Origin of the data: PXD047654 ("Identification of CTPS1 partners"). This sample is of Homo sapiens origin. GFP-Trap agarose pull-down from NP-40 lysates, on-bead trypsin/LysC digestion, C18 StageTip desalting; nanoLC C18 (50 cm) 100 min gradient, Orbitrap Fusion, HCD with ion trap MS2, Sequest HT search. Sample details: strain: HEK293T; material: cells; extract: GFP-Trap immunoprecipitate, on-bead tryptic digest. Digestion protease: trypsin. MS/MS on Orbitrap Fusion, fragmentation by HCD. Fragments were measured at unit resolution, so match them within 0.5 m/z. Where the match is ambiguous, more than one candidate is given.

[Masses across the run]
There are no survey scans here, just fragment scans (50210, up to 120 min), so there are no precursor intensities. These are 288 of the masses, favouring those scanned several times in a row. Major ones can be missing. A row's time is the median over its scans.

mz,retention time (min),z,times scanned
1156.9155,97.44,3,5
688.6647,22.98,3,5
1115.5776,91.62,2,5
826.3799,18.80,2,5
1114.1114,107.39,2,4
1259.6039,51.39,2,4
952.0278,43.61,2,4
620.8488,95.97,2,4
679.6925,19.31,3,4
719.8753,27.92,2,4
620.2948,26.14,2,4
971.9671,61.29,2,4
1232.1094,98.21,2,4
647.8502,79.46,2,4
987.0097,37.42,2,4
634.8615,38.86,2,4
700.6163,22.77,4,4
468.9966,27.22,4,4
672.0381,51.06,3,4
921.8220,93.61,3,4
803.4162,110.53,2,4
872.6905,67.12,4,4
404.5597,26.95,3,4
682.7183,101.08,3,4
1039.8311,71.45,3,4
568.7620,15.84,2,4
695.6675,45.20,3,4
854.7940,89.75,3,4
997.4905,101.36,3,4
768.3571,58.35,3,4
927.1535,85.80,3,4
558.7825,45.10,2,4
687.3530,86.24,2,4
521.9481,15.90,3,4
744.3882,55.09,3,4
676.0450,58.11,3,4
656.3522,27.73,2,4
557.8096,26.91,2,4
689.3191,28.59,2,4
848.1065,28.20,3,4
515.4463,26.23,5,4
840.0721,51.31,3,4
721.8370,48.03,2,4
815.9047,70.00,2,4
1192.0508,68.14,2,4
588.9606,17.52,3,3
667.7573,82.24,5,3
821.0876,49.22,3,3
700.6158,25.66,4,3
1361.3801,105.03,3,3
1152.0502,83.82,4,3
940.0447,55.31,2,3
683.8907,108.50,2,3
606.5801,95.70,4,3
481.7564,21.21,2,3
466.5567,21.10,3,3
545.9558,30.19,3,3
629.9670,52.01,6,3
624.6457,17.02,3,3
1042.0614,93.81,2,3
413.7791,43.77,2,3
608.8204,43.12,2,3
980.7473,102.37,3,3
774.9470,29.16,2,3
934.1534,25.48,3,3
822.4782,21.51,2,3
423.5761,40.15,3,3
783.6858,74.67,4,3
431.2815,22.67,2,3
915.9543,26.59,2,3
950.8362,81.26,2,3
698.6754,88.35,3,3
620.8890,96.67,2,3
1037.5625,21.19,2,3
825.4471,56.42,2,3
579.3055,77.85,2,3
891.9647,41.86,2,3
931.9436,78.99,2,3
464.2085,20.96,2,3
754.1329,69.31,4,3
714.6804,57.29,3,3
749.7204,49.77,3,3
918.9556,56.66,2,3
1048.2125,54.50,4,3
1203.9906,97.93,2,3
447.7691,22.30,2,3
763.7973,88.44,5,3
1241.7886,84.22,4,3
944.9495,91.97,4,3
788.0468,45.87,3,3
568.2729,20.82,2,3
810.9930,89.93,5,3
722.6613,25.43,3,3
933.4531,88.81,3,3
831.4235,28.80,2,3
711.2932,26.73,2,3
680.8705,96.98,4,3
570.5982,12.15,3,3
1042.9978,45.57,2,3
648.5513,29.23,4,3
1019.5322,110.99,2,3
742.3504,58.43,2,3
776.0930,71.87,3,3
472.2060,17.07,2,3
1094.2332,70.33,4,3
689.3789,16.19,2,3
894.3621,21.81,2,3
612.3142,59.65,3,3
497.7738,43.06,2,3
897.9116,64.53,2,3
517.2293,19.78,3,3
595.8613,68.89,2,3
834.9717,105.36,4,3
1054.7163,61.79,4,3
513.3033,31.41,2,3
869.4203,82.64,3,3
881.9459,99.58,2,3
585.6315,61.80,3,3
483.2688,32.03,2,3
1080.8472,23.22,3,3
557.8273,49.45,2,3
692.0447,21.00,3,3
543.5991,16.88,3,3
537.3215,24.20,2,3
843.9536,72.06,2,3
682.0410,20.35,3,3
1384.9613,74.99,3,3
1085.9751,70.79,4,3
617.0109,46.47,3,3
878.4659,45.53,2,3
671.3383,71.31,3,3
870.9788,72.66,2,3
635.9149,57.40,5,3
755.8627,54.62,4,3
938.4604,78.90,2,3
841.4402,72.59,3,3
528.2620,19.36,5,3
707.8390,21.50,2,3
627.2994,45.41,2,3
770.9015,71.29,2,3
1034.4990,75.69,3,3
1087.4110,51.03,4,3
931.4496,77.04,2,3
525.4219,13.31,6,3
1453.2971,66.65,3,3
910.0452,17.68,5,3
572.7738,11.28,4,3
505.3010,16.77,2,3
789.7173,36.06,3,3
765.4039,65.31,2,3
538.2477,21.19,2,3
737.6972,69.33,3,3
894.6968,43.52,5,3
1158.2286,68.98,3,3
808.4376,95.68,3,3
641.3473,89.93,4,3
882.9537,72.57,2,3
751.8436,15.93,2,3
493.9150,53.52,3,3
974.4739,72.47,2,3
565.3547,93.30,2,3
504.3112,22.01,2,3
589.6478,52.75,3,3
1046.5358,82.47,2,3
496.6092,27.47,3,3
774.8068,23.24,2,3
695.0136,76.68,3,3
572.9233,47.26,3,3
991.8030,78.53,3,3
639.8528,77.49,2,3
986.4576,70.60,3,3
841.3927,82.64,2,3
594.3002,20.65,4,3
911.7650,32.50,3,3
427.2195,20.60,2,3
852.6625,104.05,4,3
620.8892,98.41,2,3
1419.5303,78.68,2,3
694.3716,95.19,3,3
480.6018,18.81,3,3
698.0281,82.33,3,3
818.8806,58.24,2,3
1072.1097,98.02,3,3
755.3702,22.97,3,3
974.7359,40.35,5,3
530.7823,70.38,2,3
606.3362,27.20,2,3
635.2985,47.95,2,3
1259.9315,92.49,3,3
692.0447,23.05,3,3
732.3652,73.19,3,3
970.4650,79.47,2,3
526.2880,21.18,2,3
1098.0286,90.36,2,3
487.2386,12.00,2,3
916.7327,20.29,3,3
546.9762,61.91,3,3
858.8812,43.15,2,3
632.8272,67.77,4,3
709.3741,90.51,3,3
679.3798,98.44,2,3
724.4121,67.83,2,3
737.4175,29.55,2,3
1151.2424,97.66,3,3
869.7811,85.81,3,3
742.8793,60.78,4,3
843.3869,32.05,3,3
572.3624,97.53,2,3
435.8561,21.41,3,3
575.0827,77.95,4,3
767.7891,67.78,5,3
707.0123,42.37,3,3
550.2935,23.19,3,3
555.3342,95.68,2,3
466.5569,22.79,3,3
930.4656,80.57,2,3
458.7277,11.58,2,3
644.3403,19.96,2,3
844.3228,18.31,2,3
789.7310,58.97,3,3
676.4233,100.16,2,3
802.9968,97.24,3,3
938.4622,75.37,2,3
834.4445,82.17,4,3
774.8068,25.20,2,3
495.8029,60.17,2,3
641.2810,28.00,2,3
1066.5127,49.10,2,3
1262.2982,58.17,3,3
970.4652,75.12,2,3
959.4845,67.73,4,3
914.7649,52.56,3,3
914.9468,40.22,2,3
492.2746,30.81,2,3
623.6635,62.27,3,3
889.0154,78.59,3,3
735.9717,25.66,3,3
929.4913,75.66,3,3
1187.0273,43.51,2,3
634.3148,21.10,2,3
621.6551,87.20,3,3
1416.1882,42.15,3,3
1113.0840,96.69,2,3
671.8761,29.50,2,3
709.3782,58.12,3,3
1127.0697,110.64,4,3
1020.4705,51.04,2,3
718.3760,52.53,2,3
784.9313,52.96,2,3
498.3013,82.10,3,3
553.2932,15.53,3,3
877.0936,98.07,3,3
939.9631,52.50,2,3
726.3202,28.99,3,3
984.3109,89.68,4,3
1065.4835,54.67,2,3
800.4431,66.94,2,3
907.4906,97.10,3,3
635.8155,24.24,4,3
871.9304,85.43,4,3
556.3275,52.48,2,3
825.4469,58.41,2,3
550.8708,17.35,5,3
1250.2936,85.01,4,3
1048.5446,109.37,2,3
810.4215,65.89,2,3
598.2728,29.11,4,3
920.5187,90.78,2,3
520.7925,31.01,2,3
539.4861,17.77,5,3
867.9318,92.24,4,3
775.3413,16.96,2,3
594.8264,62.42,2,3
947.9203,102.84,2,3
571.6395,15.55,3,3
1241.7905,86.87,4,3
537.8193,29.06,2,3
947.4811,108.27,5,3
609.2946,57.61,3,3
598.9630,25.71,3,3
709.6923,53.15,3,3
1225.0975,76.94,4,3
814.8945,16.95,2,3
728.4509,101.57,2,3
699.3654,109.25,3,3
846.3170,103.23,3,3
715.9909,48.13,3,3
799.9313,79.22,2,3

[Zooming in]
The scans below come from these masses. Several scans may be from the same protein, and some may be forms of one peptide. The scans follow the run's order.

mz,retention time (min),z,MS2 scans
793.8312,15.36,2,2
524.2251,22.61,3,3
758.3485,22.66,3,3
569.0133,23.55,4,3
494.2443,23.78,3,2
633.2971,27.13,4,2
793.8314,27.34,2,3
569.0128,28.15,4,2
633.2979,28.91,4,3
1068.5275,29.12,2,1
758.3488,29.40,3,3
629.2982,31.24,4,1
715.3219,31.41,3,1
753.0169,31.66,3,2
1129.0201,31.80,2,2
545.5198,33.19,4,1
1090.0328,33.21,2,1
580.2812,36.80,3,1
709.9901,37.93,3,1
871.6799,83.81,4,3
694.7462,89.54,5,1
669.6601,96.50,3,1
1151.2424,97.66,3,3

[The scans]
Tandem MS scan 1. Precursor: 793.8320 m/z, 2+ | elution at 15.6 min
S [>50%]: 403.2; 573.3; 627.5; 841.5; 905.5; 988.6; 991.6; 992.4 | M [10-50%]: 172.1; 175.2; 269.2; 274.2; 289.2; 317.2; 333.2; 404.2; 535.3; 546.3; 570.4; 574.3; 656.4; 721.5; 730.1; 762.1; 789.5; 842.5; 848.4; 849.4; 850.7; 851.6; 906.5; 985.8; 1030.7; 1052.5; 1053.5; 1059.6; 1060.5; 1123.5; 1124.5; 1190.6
Annotated peaks: y1+ +R = 175.2, y2+ +N = 289.2, y3+ +N = 403.2, y5+ +GI = 573.3, y10+ = 1052.5, y11+ +A = 1123.5, b3+ +MGQ = 317.2, b5+ +M[+15.9949]A = 535.3, y3+ iso1 = 404.2, y5+ iso1 = 574.3, y10+ iso1 = 1053.5, y11+ iso1 = 1124.5
Candidate: MGQM[+15.9949]AMGGAM[+31.9898]GINNR
Conf.: 40%
Runners-up: M[+15.9949]GQMAMGGAM[+31.9898]GINNR (40%); M[+15.9949]GQMAM[+31.9898]GGAMGINNR (5%)
Localization is not certain.
Protein: Non-POU domain-containing octamer-binding protein (NONO, Q15233)

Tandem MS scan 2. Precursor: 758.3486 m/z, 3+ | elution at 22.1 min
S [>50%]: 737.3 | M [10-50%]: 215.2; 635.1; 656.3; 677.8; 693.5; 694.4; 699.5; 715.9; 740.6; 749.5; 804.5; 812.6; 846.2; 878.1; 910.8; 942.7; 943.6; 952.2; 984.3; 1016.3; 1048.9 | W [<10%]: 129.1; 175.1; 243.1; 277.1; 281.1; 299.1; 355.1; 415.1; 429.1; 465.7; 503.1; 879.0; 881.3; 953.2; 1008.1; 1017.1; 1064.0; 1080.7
Annotated peaks: y1+ +R = 175.1, y7++ = 465.7, y13++ = 812.6, y14++ +M = 878.1, y15++ +E = 942.7, y16++ +M[+15.9949] = 1016.3, y16+++ = 677.8, y17++ +E = 1080.7, b2+ +LE = 243.1, b16++ = 984.3, a2+ = 215.2
Candidate: LEM[+15.9949]EMEAARHEHQVM[+15.9949]LMR
Conf.: 50%
Runners-up: LEM[+15.9949]EMEAARHEHQVMLM[+15.9949]R (20%); LEMEM[+15.9949]EAARHEHQVM[+15.9949]LMR (15%); LEMEM[+15.9949]EAARHEHQVMLM[+15.9949]R (5%)
Localization is not certain.
Protein: Non-POU domain-containing octamer-binding protein (NONO, Q15233)

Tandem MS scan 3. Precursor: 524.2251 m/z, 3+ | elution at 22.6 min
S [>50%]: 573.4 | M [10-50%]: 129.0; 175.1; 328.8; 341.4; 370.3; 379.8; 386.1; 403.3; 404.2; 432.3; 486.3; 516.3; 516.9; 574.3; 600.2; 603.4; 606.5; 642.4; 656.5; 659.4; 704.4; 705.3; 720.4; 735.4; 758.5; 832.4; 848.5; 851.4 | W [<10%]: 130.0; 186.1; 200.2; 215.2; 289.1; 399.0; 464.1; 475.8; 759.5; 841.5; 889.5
Annotated peaks: y1+ +R = 175.1, y3+ +NN = 403.3, y4+ +I = 516.3, y5+ +G = 573.4, y6+ +M = 704.4, y8+ +GA = 832.4, y9+ +G = 889.5, y14++ = 720.4, b4+ = 464.1, b7++ +AM[+15.9949]G = 370.3, b8++ +G = 399.0, y3+ iso1 = 404.2, y5+ iso1 = 574.3
Candidate: MGQM[+15.9949]AM[+15.9949]GGAMGINNR
Conf.: 60%
Runners-up: M[+15.9949]GQMAM[+15.9949]GGAMGINNR (20%); M[+15.9949]GQM[+15.9949]AMGGAMGINNR (5%); MGQM[+15.9949]AMGGAM[+15.9949]GINNR (5%)
Localization is not certain.
Protein: Non-POU domain-containing octamer-binding protein (NONO, Q15233)

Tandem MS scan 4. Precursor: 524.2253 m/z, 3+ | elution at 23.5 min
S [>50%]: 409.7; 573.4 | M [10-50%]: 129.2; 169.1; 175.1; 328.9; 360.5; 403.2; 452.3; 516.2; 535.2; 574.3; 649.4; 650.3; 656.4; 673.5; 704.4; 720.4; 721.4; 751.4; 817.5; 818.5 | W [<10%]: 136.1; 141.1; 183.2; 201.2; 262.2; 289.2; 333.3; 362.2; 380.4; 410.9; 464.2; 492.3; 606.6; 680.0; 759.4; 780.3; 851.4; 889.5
Annotated peaks: y1+ +R = 175.1, y2+ +N = 289.2, y3+ +N = 403.2, y4+ +I = 516.2, y5+ +G = 573.4, y6+ +M[+15.9949] = 720.4, b4+ = 464.2, b5+ +A = 535.2, b7++ +MG = 362.2, b8+ +G = 780.3, b9+ +A = 851.4, y5+ iso1 = 574.3
Candidate: M[+15.9949]GQMAMGGAM[+15.9949]GINNR
Conf.: 60%
Runners-up: MGQM[+15.9949]AMGGAM[+15.9949]GINNR (15%); M[+15.9949]GQMAM[+15.9949]GGAMGINNR (10%); MGQM[+15.9949]AM[+15.9949]GGAMGINNR (5%)
Localization is not certain.
Protein: Non-POU domain-containing octamer-binding protein (NONO, Q15233)

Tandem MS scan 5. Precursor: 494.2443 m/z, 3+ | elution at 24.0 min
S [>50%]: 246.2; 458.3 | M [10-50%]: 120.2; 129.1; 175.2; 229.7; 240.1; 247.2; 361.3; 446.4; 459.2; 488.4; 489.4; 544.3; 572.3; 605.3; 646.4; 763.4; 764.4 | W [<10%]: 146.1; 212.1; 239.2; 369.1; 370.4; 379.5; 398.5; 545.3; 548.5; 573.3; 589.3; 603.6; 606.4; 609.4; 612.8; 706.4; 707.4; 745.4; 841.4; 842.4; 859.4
Annotated peaks: y1+ +R = 175.2, y2+ +A = 246.2, y3+ +D = 361.3, y4+ +P = 458.3, y4++ = 229.7, y5+ +F = 605.3, y6+ +T = 706.4, y7+ +G = 763.4, y8++ +K = 446.4, y10++ +GF = 548.5, y11++ +E = 612.8, b2++ +QQ = 129.1, y7-H2O+ = 745.4, b2-H2O+ = 239.2, b2-NH3+ = 240.1, b3-NH3+ = 369.1, b5-H2O+ = 572.3, b7-H2O++ = 379.5, b8-NH3+ = 859.4, b11-H2O++ = 609.4, p-H2O+++ = 488.4, imm(F) = 120.2, y4+ iso1 = 459.2, y5+ iso1 = 606.4, y6+ iso1 = 707.4, y7+ iso1 = 764.4
Candidate: QQEGFKGTFPDAR
Conf.: 99%
Protein: Non-POU domain-containing octamer-binding protein (NONO, Q15233)

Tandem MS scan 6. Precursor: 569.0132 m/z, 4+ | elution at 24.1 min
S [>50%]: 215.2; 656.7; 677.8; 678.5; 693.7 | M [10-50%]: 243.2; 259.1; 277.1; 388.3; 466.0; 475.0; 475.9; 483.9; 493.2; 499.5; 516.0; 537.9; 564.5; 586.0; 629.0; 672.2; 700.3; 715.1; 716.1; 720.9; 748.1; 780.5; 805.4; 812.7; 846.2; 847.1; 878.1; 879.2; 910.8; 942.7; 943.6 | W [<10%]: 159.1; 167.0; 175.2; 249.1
Annotated peaks: y1+ +R = 175.2, y7++ = 466.0, y12++ = 748.1, y13++ +E = 812.7, y14++ +M = 878.1, y14+++ = 586.0, y15++ +E = 942.7, y15+++ = 629.0, y16+++ +M[+15.9949] = 677.8, y17+++ +E = 720.9, b2+ +LE = 243.2, b11++ = 672.2, b16+++ = 656.7, a2+ = 215.2
Candidate: LEM[+15.9949]EMEAARHEHQVM[+15.9949]LMR
Conf.: 50%
Runners-up: LEM[+15.9949]EMEAARHEHQVMLM[+15.9949]R (20%); LEMEM[+15.9949]EAARHEHQVM[+15.9949]LMR (20%); LEMEM[+15.9949]EAARHEHQVMLM[+15.9949]R (5%)
Localization is not certain.
Protein: Non-POU domain-containing octamer-binding protein (NONO, Q15233)

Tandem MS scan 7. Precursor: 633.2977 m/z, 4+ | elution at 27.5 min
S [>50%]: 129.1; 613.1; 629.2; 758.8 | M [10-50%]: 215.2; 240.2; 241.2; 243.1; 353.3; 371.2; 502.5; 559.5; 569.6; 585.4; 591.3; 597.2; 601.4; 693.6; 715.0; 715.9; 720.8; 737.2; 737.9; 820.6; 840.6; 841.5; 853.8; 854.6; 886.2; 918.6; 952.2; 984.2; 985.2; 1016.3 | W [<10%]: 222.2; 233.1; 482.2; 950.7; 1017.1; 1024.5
Annotated peaks: y13++ = 820.6, y14++ +M = 886.2, y14+++ = 591.3, y15++ +E = 950.7, y16++ +M = 1016.3, y18+++ +LE = 758.8, b3+ +EKL = 371.2, b18+++ = 737.2, b2-H2O+ = 240.2, b3-H2O+ = 353.3, b4-H2O+ = 482.2, y11++ or y17+++ = 720.8, p-H2O++++ = 629.2
Candidate: EKLEMEMEAARHEHQVM[+15.9949]LM[+15.9949]R
Conf.: 80%
Protein: Non-POU domain-containing octamer-binding protein (NONO, Q15233), if the peptide is right

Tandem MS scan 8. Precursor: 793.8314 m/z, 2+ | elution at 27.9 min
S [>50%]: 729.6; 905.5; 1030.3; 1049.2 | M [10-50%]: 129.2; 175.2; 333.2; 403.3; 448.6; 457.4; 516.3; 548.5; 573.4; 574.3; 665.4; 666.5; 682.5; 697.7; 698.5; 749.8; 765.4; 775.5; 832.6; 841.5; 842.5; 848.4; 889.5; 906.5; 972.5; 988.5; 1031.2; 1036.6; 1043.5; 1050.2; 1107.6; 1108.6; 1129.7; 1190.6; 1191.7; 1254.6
Annotated peaks: y1+ +R = 175.2, y3+ +NN = 403.3, y4+ +I = 516.3, y5+ +G = 573.4, y7+ +AM = 775.5, y8+ +G = 832.6, y9+ +G = 889.5, y10+ +M[+15.9949] = 1036.6, y11+ +A = 1107.6, y5+ iso1 = 574.3, y11+ iso1 = 1108.6
Candidate: MGQM[+31.9898]AM[+15.9949]GGAMGINNR
Conf.: 40%
Runners-up: MGQM[+31.9898]AMGGAM[+15.9949]GINNR (25%); M[+15.9949]GQM[+31.9898]AMGGAMGINNR (15%); M[+31.9898]GQMAM[+15.9949]GGAMGINNR (10%)
Localization is not certain.
Protein: Non-POU domain-containing octamer-binding protein (NONO, Q15233)

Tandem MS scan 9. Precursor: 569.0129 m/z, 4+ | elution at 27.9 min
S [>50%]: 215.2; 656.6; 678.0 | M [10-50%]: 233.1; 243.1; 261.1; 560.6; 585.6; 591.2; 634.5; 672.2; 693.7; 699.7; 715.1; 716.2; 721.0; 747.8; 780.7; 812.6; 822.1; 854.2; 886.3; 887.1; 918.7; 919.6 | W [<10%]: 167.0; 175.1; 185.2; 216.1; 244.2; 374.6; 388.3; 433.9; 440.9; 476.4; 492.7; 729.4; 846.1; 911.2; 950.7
Annotated peaks: y1+ +R = 175.1, y12++ = 747.8, y13++ +E = 812.6, y14++ +M[+15.9949] = 886.3, y14+++ = 591.2, y15++ +E = 950.7, y16+++ +M = 678.0, y17+++ +E = 721.0, b2+ +LE = 243.1, b11++ = 672.2, b14++ +HQV = 854.2, b16+++ +M[+15.9949]L = 656.6, a2+ = 215.2
Candidate: LEMEM[+15.9949]EAARHEHQVM[+15.9949]LMR
Conf.: 45%
Runners-up: LEMEM[+15.9949]EAARHEHQVMLM[+15.9949]R (30%); LEM[+15.9949]EMEAARHEHQVM[+15.9949]LMR (10%); LEM[+15.9949]EMEAARHEHQVMLM[+15.9949]R (5%)
Localization is not certain.
Protein: Non-POU domain-containing octamer-binding protein (NONO, Q15233)

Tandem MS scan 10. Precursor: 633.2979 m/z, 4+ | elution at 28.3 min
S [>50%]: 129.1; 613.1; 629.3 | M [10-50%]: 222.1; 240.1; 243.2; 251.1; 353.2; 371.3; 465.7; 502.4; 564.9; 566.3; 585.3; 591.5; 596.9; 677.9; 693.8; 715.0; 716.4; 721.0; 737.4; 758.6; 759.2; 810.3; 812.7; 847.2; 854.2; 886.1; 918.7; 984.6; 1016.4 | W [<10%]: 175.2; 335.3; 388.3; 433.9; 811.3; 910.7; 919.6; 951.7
Annotated peaks: y1+ +R = 175.2, y4+ +MLM[+15.9949] = 566.3, y7++ +HQV = 465.7, y13++ = 812.7, y16++ +M[+15.9949]EM = 1016.4, y16+++ = 677.9, y17+++ +E = 721.0, y18+++ +L = 758.6, b3+ +EKL = 371.3, b18+++ = 737.4, b2-H2O+ = 240.1, b3-H2O+ = 353.2
Candidate: EKLEM[+15.9949]EMEAARHEHQVMLM[+15.9949]R
Conf.: 40%
Runners-up: EKLEM[+15.9949]EMEAARHEHQVM[+15.9949]LMR (30%); EKLEMEM[+15.9949]EAARHEHQVMLM[+15.9949]R (10%); EKLEMEM[+15.9949]EAARHEHQVM[+15.9949]LMR (10%)
Localization is not certain.
Protein: Non-POU domain-containing octamer-binding protein (NONO, Q15233)

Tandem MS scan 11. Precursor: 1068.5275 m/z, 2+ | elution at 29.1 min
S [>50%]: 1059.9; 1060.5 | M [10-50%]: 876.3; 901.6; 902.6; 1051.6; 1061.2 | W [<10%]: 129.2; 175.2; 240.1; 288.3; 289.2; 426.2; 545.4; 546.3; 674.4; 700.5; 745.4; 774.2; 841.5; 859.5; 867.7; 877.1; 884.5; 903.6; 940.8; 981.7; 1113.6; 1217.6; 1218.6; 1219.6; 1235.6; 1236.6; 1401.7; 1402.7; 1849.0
Compared with scan 5, the neutral mass is about 655.33 Da heavier. The peaks in common include scan 5's y1+. Moved by the same mass, divided by the ion's charge: that scan's y2+ to 901.6 (y7+ here), y4+ to 1113.6 (y9+ here), y11++ to 940.8 (y16++ here).
Annotated peaks: y1+ +R = 175.2, y2+ +I = 288.3, y4+ +QE = 545.4, y5+ +E = 674.4, y7+ +AR = 901.6, y9+ +PD = 1113.6, y16++ = 940.8, b11+ = 1235.6, b16+ = 1849.0, y7-NH3+ = 884.5, y12-NH3+ = 1401.7, b2-NH3+ = 240.1, b4-NH3+ = 426.2, b6-H2O+ = 700.5, b8-NH3+ = 859.5, b11-H2O+ = 1217.6, b11-NH3+ = 1218.6, y15++ or b8+ = 876.3, p-H2O++ = 1059.9, y4+ iso1 = 546.3, y7+ iso1 = 902.6, b11-NH3+ iso1 = 1219.6, b11+ iso1 = 1236.6, y12-NH3+ iso1 = 1402.7
Candidate: QQEGFKGTFPDAREQEIR
Conf.: 99%
Protein: Non-POU domain-containing octamer-binding protein (NONO, Q15233)

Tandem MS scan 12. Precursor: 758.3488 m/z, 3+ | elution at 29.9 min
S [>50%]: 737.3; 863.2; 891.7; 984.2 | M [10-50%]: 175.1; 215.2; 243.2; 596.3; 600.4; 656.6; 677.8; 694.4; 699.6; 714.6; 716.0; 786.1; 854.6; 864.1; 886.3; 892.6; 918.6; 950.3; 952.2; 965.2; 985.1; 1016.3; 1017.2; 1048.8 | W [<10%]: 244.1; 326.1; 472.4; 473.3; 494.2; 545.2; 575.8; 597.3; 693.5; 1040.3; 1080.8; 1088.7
Annotated peaks: y1+ +R = 175.1, y14++ = 886.3, y15++ +E = 950.3, y16++ +M = 1016.3, y16+++ = 677.8, y17++ +E = 1080.8, b2+ +LE = 243.2, b14++ = 854.6, b16++ +M[+15.9949]L = 984.2, a2+ = 215.2
Candidate: LEMEM[+15.9949]EAARHEHQVM[+15.9949]LMR
Conf.: 45%
Runners-up: LEMEM[+15.9949]EAARHEHQVMLM[+15.9949]R (20%); LEMEMEAARHEHQVM[+15.9949]LM[+15.9949]R (20%)
Localization is not certain.
Protein: Non-POU domain-containing octamer-binding protein (NONO, Q15233)

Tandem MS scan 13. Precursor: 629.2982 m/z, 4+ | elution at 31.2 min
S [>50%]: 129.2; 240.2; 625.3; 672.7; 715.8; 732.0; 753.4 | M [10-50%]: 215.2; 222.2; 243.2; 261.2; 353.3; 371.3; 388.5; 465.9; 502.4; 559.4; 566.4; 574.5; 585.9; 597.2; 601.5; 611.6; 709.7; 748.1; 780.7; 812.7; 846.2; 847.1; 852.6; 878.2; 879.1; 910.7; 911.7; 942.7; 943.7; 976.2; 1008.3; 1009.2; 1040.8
Annotated peaks: y4+ = 566.4, y7++ +HQV = 465.9, y12++ = 748.1, y13++ +E = 812.7, y14++ +M = 878.2, y14+++ = 585.9, y15++ +E = 942.7, y16++ +M = 1008.3, y16+++ = 672.7, y17+++ +E = 715.8, y18+++ +L = 753.4, b3+ +EKL = 371.3, b17++ = 1040.8, b18+++ +L = 732.0, b19+++ +M[+15.9949] = 780.7, b2-H2O+ = 240.2, b3-H2O+ = 353.3, b14-H2O++ = 852.6
Candidate: EKLEMEMEAARHEHQVMLM[+15.9949]R
Conf.: 60%
Runners-up: EKLEMEMEAARHEHQVM[+15.9949]LMR (35%)
Localization is not certain.
Protein: Non-POU domain-containing octamer-binding protein (NONO, Q15233)

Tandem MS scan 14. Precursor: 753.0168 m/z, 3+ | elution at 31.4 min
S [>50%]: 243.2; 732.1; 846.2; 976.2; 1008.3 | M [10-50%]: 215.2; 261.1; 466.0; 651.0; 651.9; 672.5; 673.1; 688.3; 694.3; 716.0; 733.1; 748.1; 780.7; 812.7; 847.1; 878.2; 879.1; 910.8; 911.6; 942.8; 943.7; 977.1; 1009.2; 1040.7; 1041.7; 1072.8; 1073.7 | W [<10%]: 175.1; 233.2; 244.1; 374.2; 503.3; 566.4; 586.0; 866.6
Annotated peaks: y1+ +R = 175.1, y4+ +MLM[+15.9949] = 566.4, y7++ +HQV = 466.0, y12++ = 748.1, y13++ +E = 812.7, y14++ +M = 878.2, y14+++ = 586.0, y15++ +E = 942.8, y16++ +M = 1008.3, y16+++ = 672.5, y17++ +E = 1072.8, b2+ +LE = 243.2, b3+ +M = 374.2, b4+ +E = 503.3, b14++ = 846.2, a2+ = 215.2
Candidate: LEMEMEAARHEHQVMLM[+15.9949]R
Conf.: 50%
Runners-up: LEMEMEAARHEHQVM[+15.9949]LMR (50%)
Localization is not certain.
Protein: Non-POU domain-containing octamer-binding protein (NONO, Q15233)

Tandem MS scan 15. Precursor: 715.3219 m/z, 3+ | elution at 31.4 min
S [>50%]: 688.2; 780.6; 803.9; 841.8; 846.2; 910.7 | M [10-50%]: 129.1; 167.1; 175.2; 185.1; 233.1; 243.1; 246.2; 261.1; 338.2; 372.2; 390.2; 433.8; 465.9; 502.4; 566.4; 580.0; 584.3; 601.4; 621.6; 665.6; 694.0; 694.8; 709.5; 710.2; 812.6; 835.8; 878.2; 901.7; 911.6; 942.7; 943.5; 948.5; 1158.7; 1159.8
Annotated peaks: y1+ +R = 175.2, y4+ +M[+15.9949]LM = 566.4, y5+ +V = 665.6, y13++ = 812.6, y14++ +M = 878.2, y15++ +E = 942.7, b2+ +EM = 261.1, b3+ +E = 390.2, b8+ = 948.5, b2-H2O+ = 243.1, b3-H2O+ = 372.2, a2+ = 233.1, y7++ or b8-H2O++ = 465.9, p-H2O+++ = 709.5
Candidate: EMEMEAARHEHQVM[+15.9949]LMR
Conf.: 60%
Runners-up: EMEMEAARHEHQVMLM[+15.9949]R (35%)
Localization is not certain.
Protein: Non-POU domain-containing octamer-binding protein (NONO, Q15233)

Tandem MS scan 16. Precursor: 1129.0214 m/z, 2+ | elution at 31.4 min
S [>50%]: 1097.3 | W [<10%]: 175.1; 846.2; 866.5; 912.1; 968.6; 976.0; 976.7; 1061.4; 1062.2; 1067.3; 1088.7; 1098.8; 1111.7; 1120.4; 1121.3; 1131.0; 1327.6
Annotated peaks: y1+ +R = 175.1, b11+ = 1327.6, b14++ +HQV = 846.2
Candidate: LEMEMEAARHEHQVMLM[+15.9949]R
Conf.: 60%
Runners-up: LEMEMEAARHEHQVM[+15.9949]LMR (30%)
Localization is not certain.
Protein: Non-POU domain-containing octamer-binding protein (NONO, Q15233)

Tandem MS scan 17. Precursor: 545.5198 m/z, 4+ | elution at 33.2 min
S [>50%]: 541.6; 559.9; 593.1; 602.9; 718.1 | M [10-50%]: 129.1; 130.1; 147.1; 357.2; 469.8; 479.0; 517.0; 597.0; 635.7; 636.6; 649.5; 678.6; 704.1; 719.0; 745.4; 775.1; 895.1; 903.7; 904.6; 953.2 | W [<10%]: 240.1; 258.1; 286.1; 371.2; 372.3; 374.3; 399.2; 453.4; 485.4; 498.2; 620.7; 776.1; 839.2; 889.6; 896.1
Annotated peaks: y1+ +K = 147.1, y3+ +VQ = 374.3, y6+ +NQE = 745.4, y8++ +LH = 498.2, b9++ = 593.1, b10++ +L = 649.5, b11++ +H = 718.1, b11+++ = 479.0, b12++ +N = 775.1, b12+++ = 517.0, b13++ +Q = 839.2, b13+++ = 559.9, b14++ +E = 903.7, b14+++ = 602.9, b15++ +V = 953.2, b15+++ = 635.7, b16+++ +Q = 678.6, y1-H2O+ = 129.1, y2-NH3+ = 258.1, y3-NH3+ = 357.2
Candidate: [-17.0265]-QEELRRMEELHNQEVQK
Conf.: 99%
Protein: Non-POU domain-containing octamer-binding protein (NONO, Q15233)

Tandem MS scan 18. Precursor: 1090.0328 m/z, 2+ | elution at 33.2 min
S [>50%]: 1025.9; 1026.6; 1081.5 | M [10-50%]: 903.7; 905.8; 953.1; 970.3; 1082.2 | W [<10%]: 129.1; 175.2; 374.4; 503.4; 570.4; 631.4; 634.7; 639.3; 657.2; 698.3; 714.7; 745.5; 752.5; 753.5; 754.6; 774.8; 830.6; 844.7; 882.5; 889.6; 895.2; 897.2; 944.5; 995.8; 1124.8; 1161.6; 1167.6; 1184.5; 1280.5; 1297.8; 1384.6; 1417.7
The same neutral mass as scan 17, at another charge and at about the same time. The peaks in common include that scan's b14++, b15++, y3+ and y6+.
Annotated peaks: y3+ +VQK = 374.4, y4+ +E = 503.4, y5+ +Q = 631.4, y6+ +N = 745.5, y7+ +H = 882.5, y9+ +EL = 1124.8, y11+ +ME = 1384.6, y14++ +LRR = 905.8, y15++ +E = 970.3, b5+ = 639.3, b9+ = 1184.5, b10+ +L = 1297.8, b14++ = 903.7, b15++ +V = 953.1, y1-H2O+ = 129.1, y16-H2O++ = 1025.9, b9-NH3+ = 1167.6, b10-NH3+ = 1280.5, b11-NH3+ = 1417.7, p-H2O++ = 1081.5
Candidate: [-17.0265]-QEELRRMEELHNQEVQK
Conf.: 99%
Protein: Non-POU domain-containing octamer-binding protein (NONO, Q15233)

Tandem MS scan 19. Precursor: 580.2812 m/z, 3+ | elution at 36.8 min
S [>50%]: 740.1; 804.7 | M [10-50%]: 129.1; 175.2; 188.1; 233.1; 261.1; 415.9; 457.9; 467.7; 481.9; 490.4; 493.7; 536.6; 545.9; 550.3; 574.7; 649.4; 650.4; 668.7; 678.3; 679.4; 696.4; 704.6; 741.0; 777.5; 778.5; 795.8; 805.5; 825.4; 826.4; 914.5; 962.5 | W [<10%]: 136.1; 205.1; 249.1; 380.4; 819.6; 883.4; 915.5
Annotated peaks: y1+ +R = 175.2, y4+ +MLM = 550.3, y5+ +V = 649.4, y6+ +Q = 777.5, y7+ +H = 914.5, y7++ = 457.9, y11++ = 704.6, y12++ +A = 740.1, y12+++ = 493.7, y13++ +E = 804.7, b2+ +ME = 261.1, b6+ = 696.4, b7+ +E = 825.4, b8+ +H = 962.5, b8++ = 481.9, b9++ +Q = 545.9, y6-H2O++ = 380.4, b6-H2O+ = 678.3, a2+ = 233.1, y5+ iso1 = 650.4, y6+ iso1 = 778.5, b7+ iso1 = 826.4, y7+ iso1 = 915.5
Candidate: MEAARHEHQVMLMR
Conf.: 99%
Protein: Non-POU domain-containing octamer-binding protein (NONO, Q15233)

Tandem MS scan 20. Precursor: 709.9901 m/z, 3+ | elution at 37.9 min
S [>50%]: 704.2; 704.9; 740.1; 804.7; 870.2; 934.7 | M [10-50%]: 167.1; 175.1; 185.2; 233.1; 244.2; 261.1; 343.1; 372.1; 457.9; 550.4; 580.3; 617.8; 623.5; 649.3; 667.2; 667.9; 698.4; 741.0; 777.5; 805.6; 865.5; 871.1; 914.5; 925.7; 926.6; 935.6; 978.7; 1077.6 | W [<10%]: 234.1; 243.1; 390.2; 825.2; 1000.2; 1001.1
Compared with scan 19, this peptide measures about 389.13 Da heavier. Recurring here: scan 19's y1+, y4+, y5+, y6+, y7+, y7++ and y13++. Shifted by that mass, divided by the ion's charge: scan 19's y12++ to 934.7 (y15++ here), y12+++ to 623.5 (y15+++ here).
Annotated peaks: y1+ +R = 175.1, y4+ +MLM = 550.4, y5+ +V = 649.3, y6+ +Q = 777.5, y7+ +H = 914.5, y7++ = 457.9, y13++ = 804.7, y14++ +M = 870.2, y14+++ = 580.3, y15++ +E = 934.7, y15+++ = 623.5, y16++ +M = 1000.2, b2+ +EM = 261.1, b3+ +E = 390.2, b2-H2O+ = 243.1, b3-H2O+ = 372.1, a2+ = 233.1, y16+++ or b11-H2O++ = 667.2, y12++ or b12++ = 740.1
Candidate: EMEMEAARHEHQVMLMR
Conf.: 99%
Protein: Non-POU domain-containing octamer-binding protein (NONO, Q15233)

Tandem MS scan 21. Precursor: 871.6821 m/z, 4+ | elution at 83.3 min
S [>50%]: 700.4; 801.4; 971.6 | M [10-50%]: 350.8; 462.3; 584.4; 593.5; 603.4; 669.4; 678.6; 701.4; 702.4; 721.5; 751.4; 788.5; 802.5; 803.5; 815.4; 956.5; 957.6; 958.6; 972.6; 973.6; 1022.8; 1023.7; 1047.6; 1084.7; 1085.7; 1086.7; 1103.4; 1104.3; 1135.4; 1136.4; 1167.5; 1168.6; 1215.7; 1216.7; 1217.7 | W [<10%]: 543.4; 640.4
Annotated peaks: y5+ = 603.4, y6+ +P = 700.4, y6++ = 350.8, y7+ +T = 801.4, y9+ +GL = 971.6, y10+ +L = 1084.7, y11++ +T = 593.5, y21++ = 1086.7, y22++ +P = 1135.4, b8+ = 721.5, b12+ = 1047.6, b14+ +PA = 1215.7, y6+ iso1 = 701.4, y7+ iso1 = 802.5, y9+ iso1 = 972.6, b14+ iso1 = 1216.7
Candidate: GAMPPAPVPAGTPAPPGPATM[+15.9949]M[+15.9949]PDGTLGLTPPTTER
Conf.: 90%
Protein: Non-POU domain-containing octamer-binding protein (NONO, Q15233)

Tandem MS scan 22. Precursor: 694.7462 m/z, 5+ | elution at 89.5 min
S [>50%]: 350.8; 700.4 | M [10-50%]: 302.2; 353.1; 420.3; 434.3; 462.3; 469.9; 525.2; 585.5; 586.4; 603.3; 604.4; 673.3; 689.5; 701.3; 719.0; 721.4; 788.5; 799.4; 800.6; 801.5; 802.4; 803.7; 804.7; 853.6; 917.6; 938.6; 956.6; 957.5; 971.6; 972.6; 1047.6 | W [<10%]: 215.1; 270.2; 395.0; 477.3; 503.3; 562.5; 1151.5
Annotated peaks: y5+ = 603.3, y5++ = 302.2, y6+ +P = 700.4, y6++ = 350.8, y7+ +T = 801.5, y9+ +GL = 971.6, y17++ = 917.6, b6+ = 525.2, b8+ +PV = 721.4, b12+ = 1047.6, y5+ iso1 = 604.4, y6+ iso1 = 701.3, y7+ iso1 = 802.4, y9+ iso1 = 972.6
Candidate: GAMPPAPVPAGTPAPPGPATM[+15.9949]MPDGTLGLTPPTTER isolated at M+2
Conf.: 30%
Runners-up: GAMPPAPVPAGTPAPPGPATMM[+15.9949]PDGTLGLTPPTTER isolated at M+2 (25%)
Localization is not certain.
Protein: Non-POU domain-containing octamer-binding protein (NONO, Q15233), if the peptide is right

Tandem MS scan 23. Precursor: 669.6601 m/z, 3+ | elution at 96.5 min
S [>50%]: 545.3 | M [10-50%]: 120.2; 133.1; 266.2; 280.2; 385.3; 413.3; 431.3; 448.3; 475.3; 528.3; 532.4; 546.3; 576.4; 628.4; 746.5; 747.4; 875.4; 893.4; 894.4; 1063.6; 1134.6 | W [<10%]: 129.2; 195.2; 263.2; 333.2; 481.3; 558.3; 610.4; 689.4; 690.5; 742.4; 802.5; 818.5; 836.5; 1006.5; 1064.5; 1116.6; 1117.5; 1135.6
Annotated peaks: y1+ +N = 133.1, y2+ +F = 280.2, y4+ +PA = 448.3, y5+ +P = 545.3, y17++ = 802.5, b3+ +FGQ = 333.2, b5+ +AA = 475.3, b6+ +T = 576.4, b8+ +ME = 836.5, b9+ +G = 893.4, b10+ +I = 1006.5, b11+ +G = 1063.6, b11++ = 532.4, b12+ +A = 1134.6, y2-NH3+ = 263.2, y4-NH3+ = 431.3, y5-NH3+ = 528.3, y6-H2O+ = 628.4, y8-H2O+ = 742.4, b6-H2O+ = 558.3, b7-H2O+ = 689.4, b8-H2O+ = 818.5, b9-H2O+ = 875.4, b12-H2O+ = 1116.6, imm(F) = 120.2, y5+ iso1 = 546.3, b9+ iso1 = 894.4, b11+ iso1 = 1064.5, b12+ iso1 = 1135.6
Candidate: FGQAATMEGIGAIGGTPPAFN
Conf.: 99%
Protein: Non-POU domain-containing octamer-binding protein (NONO, Q15233)

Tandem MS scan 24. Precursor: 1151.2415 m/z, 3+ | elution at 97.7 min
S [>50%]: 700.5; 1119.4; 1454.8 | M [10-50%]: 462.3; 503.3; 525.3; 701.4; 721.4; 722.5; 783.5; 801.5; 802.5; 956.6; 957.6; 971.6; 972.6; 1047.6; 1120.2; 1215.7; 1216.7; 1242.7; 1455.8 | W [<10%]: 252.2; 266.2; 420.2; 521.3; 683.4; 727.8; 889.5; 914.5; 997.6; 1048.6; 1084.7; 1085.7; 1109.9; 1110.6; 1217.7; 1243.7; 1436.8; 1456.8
Compared with scan 21, the neutral mass is about 32.00 Da lighter. The peaks in common include scan 21's b8+, b12+, b14+, y6+, y7+, y9+ and y10+. Shifted by that mass, divided by the ion's charge: that scan's y22++ to 1119.4.
Annotated peaks: y6+ = 700.5, y7+ +T = 801.5, y8+ +L = 914.5, y9+ +G = 971.6, y10+ +L = 1084.7, y12+ +GT = 1242.7, y14+ +PD = 1454.8, y14++ = 727.8, y22++ = 1119.4, b6+ = 525.3, b8+ +PV = 721.4, b10+ +PA = 889.5, b12+ +GT = 1047.6, b14+ +PA = 1215.7, y6-NH3+ = 683.4, y7-H2O+ = 783.5, y14-H2O+ = 1436.8, y6+ iso1 = 701.4, b8+ iso1 = 722.5, y7+ iso1 = 802.5, y9+ iso1 = 972.6, b12+ iso1 = 1048.6, y10+ iso1 = 1085.7, b14+ iso1 = 1216.7, y12+ iso1 = 1243.7, y14+ iso1 = 1455.8
Candidate: GAMPPAPVPAGTPAPPGPATMMPDGTLGLTPPTTER
Conf.: 90%
Protein: Non-POU domain-containing octamer-binding protein (NONO, Q15233)

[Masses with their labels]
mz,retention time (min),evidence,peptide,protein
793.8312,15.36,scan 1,MGQM[+15.9949]AMGGAM[+31.9898]GINNR (site uncertain),NONO
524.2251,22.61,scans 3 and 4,M[+15.9949]GQMAMGGAM[+15.9949]GINNR (site uncertain),NONO
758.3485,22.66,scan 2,LEM[+15.9949]EMEAARHEHQVM[+15.9949]LMR (site uncertain),NONO
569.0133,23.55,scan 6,LEM[+15.9949]EMEAARHEHQVM[+15.9949]LMR (site uncertain),NONO
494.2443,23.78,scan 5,QQEGFKGTFPDAR,NONO
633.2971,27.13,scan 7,EKLEMEMEAARHEHQVM[+15.9949]LM[+15.9949]R (uncertain),"NONO, if the peptide is right"
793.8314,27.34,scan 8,MGQM[+31.9898]AM[+15.9949]GGAMGINNR (site uncertain),NONO
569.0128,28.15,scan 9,LEMEM[+15.9949]EAARHEHQVM[+15.9949]LMR (site uncertain),NONO
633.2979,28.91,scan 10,EKLEM[+15.9949]EMEAARHEHQVMLM[+15.9949]R (site uncertain),NONO
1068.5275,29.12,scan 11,QQEGFKGTFPDAREQEIR,NONO
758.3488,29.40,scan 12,LEMEM[+15.9949]EAARHEHQVM[+15.9949]LMR (site uncertain),NONO
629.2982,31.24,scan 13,EKLEMEMEAARHEHQVMLM[+15.9949]R (site uncertain),NONO
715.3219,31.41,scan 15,EMEMEAARHEHQVM[+15.9949]LMR (site uncertain),NONO
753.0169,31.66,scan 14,LEMEMEAARHEHQVMLM[+15.9949]R (site uncertain),NONO
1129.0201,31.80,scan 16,LEMEMEAARHEHQVMLM[+15.9949]R (site uncertain),NONO
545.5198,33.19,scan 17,[-17.0265]-QEELRRMEELHNQEVQK,NONO
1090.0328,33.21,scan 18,[-17.0265]-QEELRRMEELHNQEVQK,NONO
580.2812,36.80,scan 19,MEAARHEHQVMLMR,NONO
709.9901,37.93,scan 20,EMEMEAARHEHQVMLMR,NONO
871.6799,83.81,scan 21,GAMPPAPVPAGTPAPPGPATM[+15.9949]M[+15.9949]PDGTLGLTPPTTER,NONO
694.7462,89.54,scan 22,GAMPPAPVPAGTPAPPGPATM[+15.9949]MPDGTLGLTPPTTER isolated at M+2 (only a guess),"NONO, if the peptide is right"
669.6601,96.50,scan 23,FGQAATMEGIGAIGGTPPAFN,NONO
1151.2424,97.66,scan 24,GAMPPAPVPAGTPAPPGPATMMPDGTLGLTPPTTER,NONO

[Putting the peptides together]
- Scans 1, 2, 3, 4, 5, 6, 8, 9, 10, 11, 12, 13, 14, 15, 16, 17, 18, 19, 20, 21, 23 and 24: 10 peptides of Non-POU domain-containing octamer-binding protein (NONO, Q15233). These scans cover residues 294-313, 320-336 and 366-455 of its 471 residues. Scans 7 and 22 may belong here too.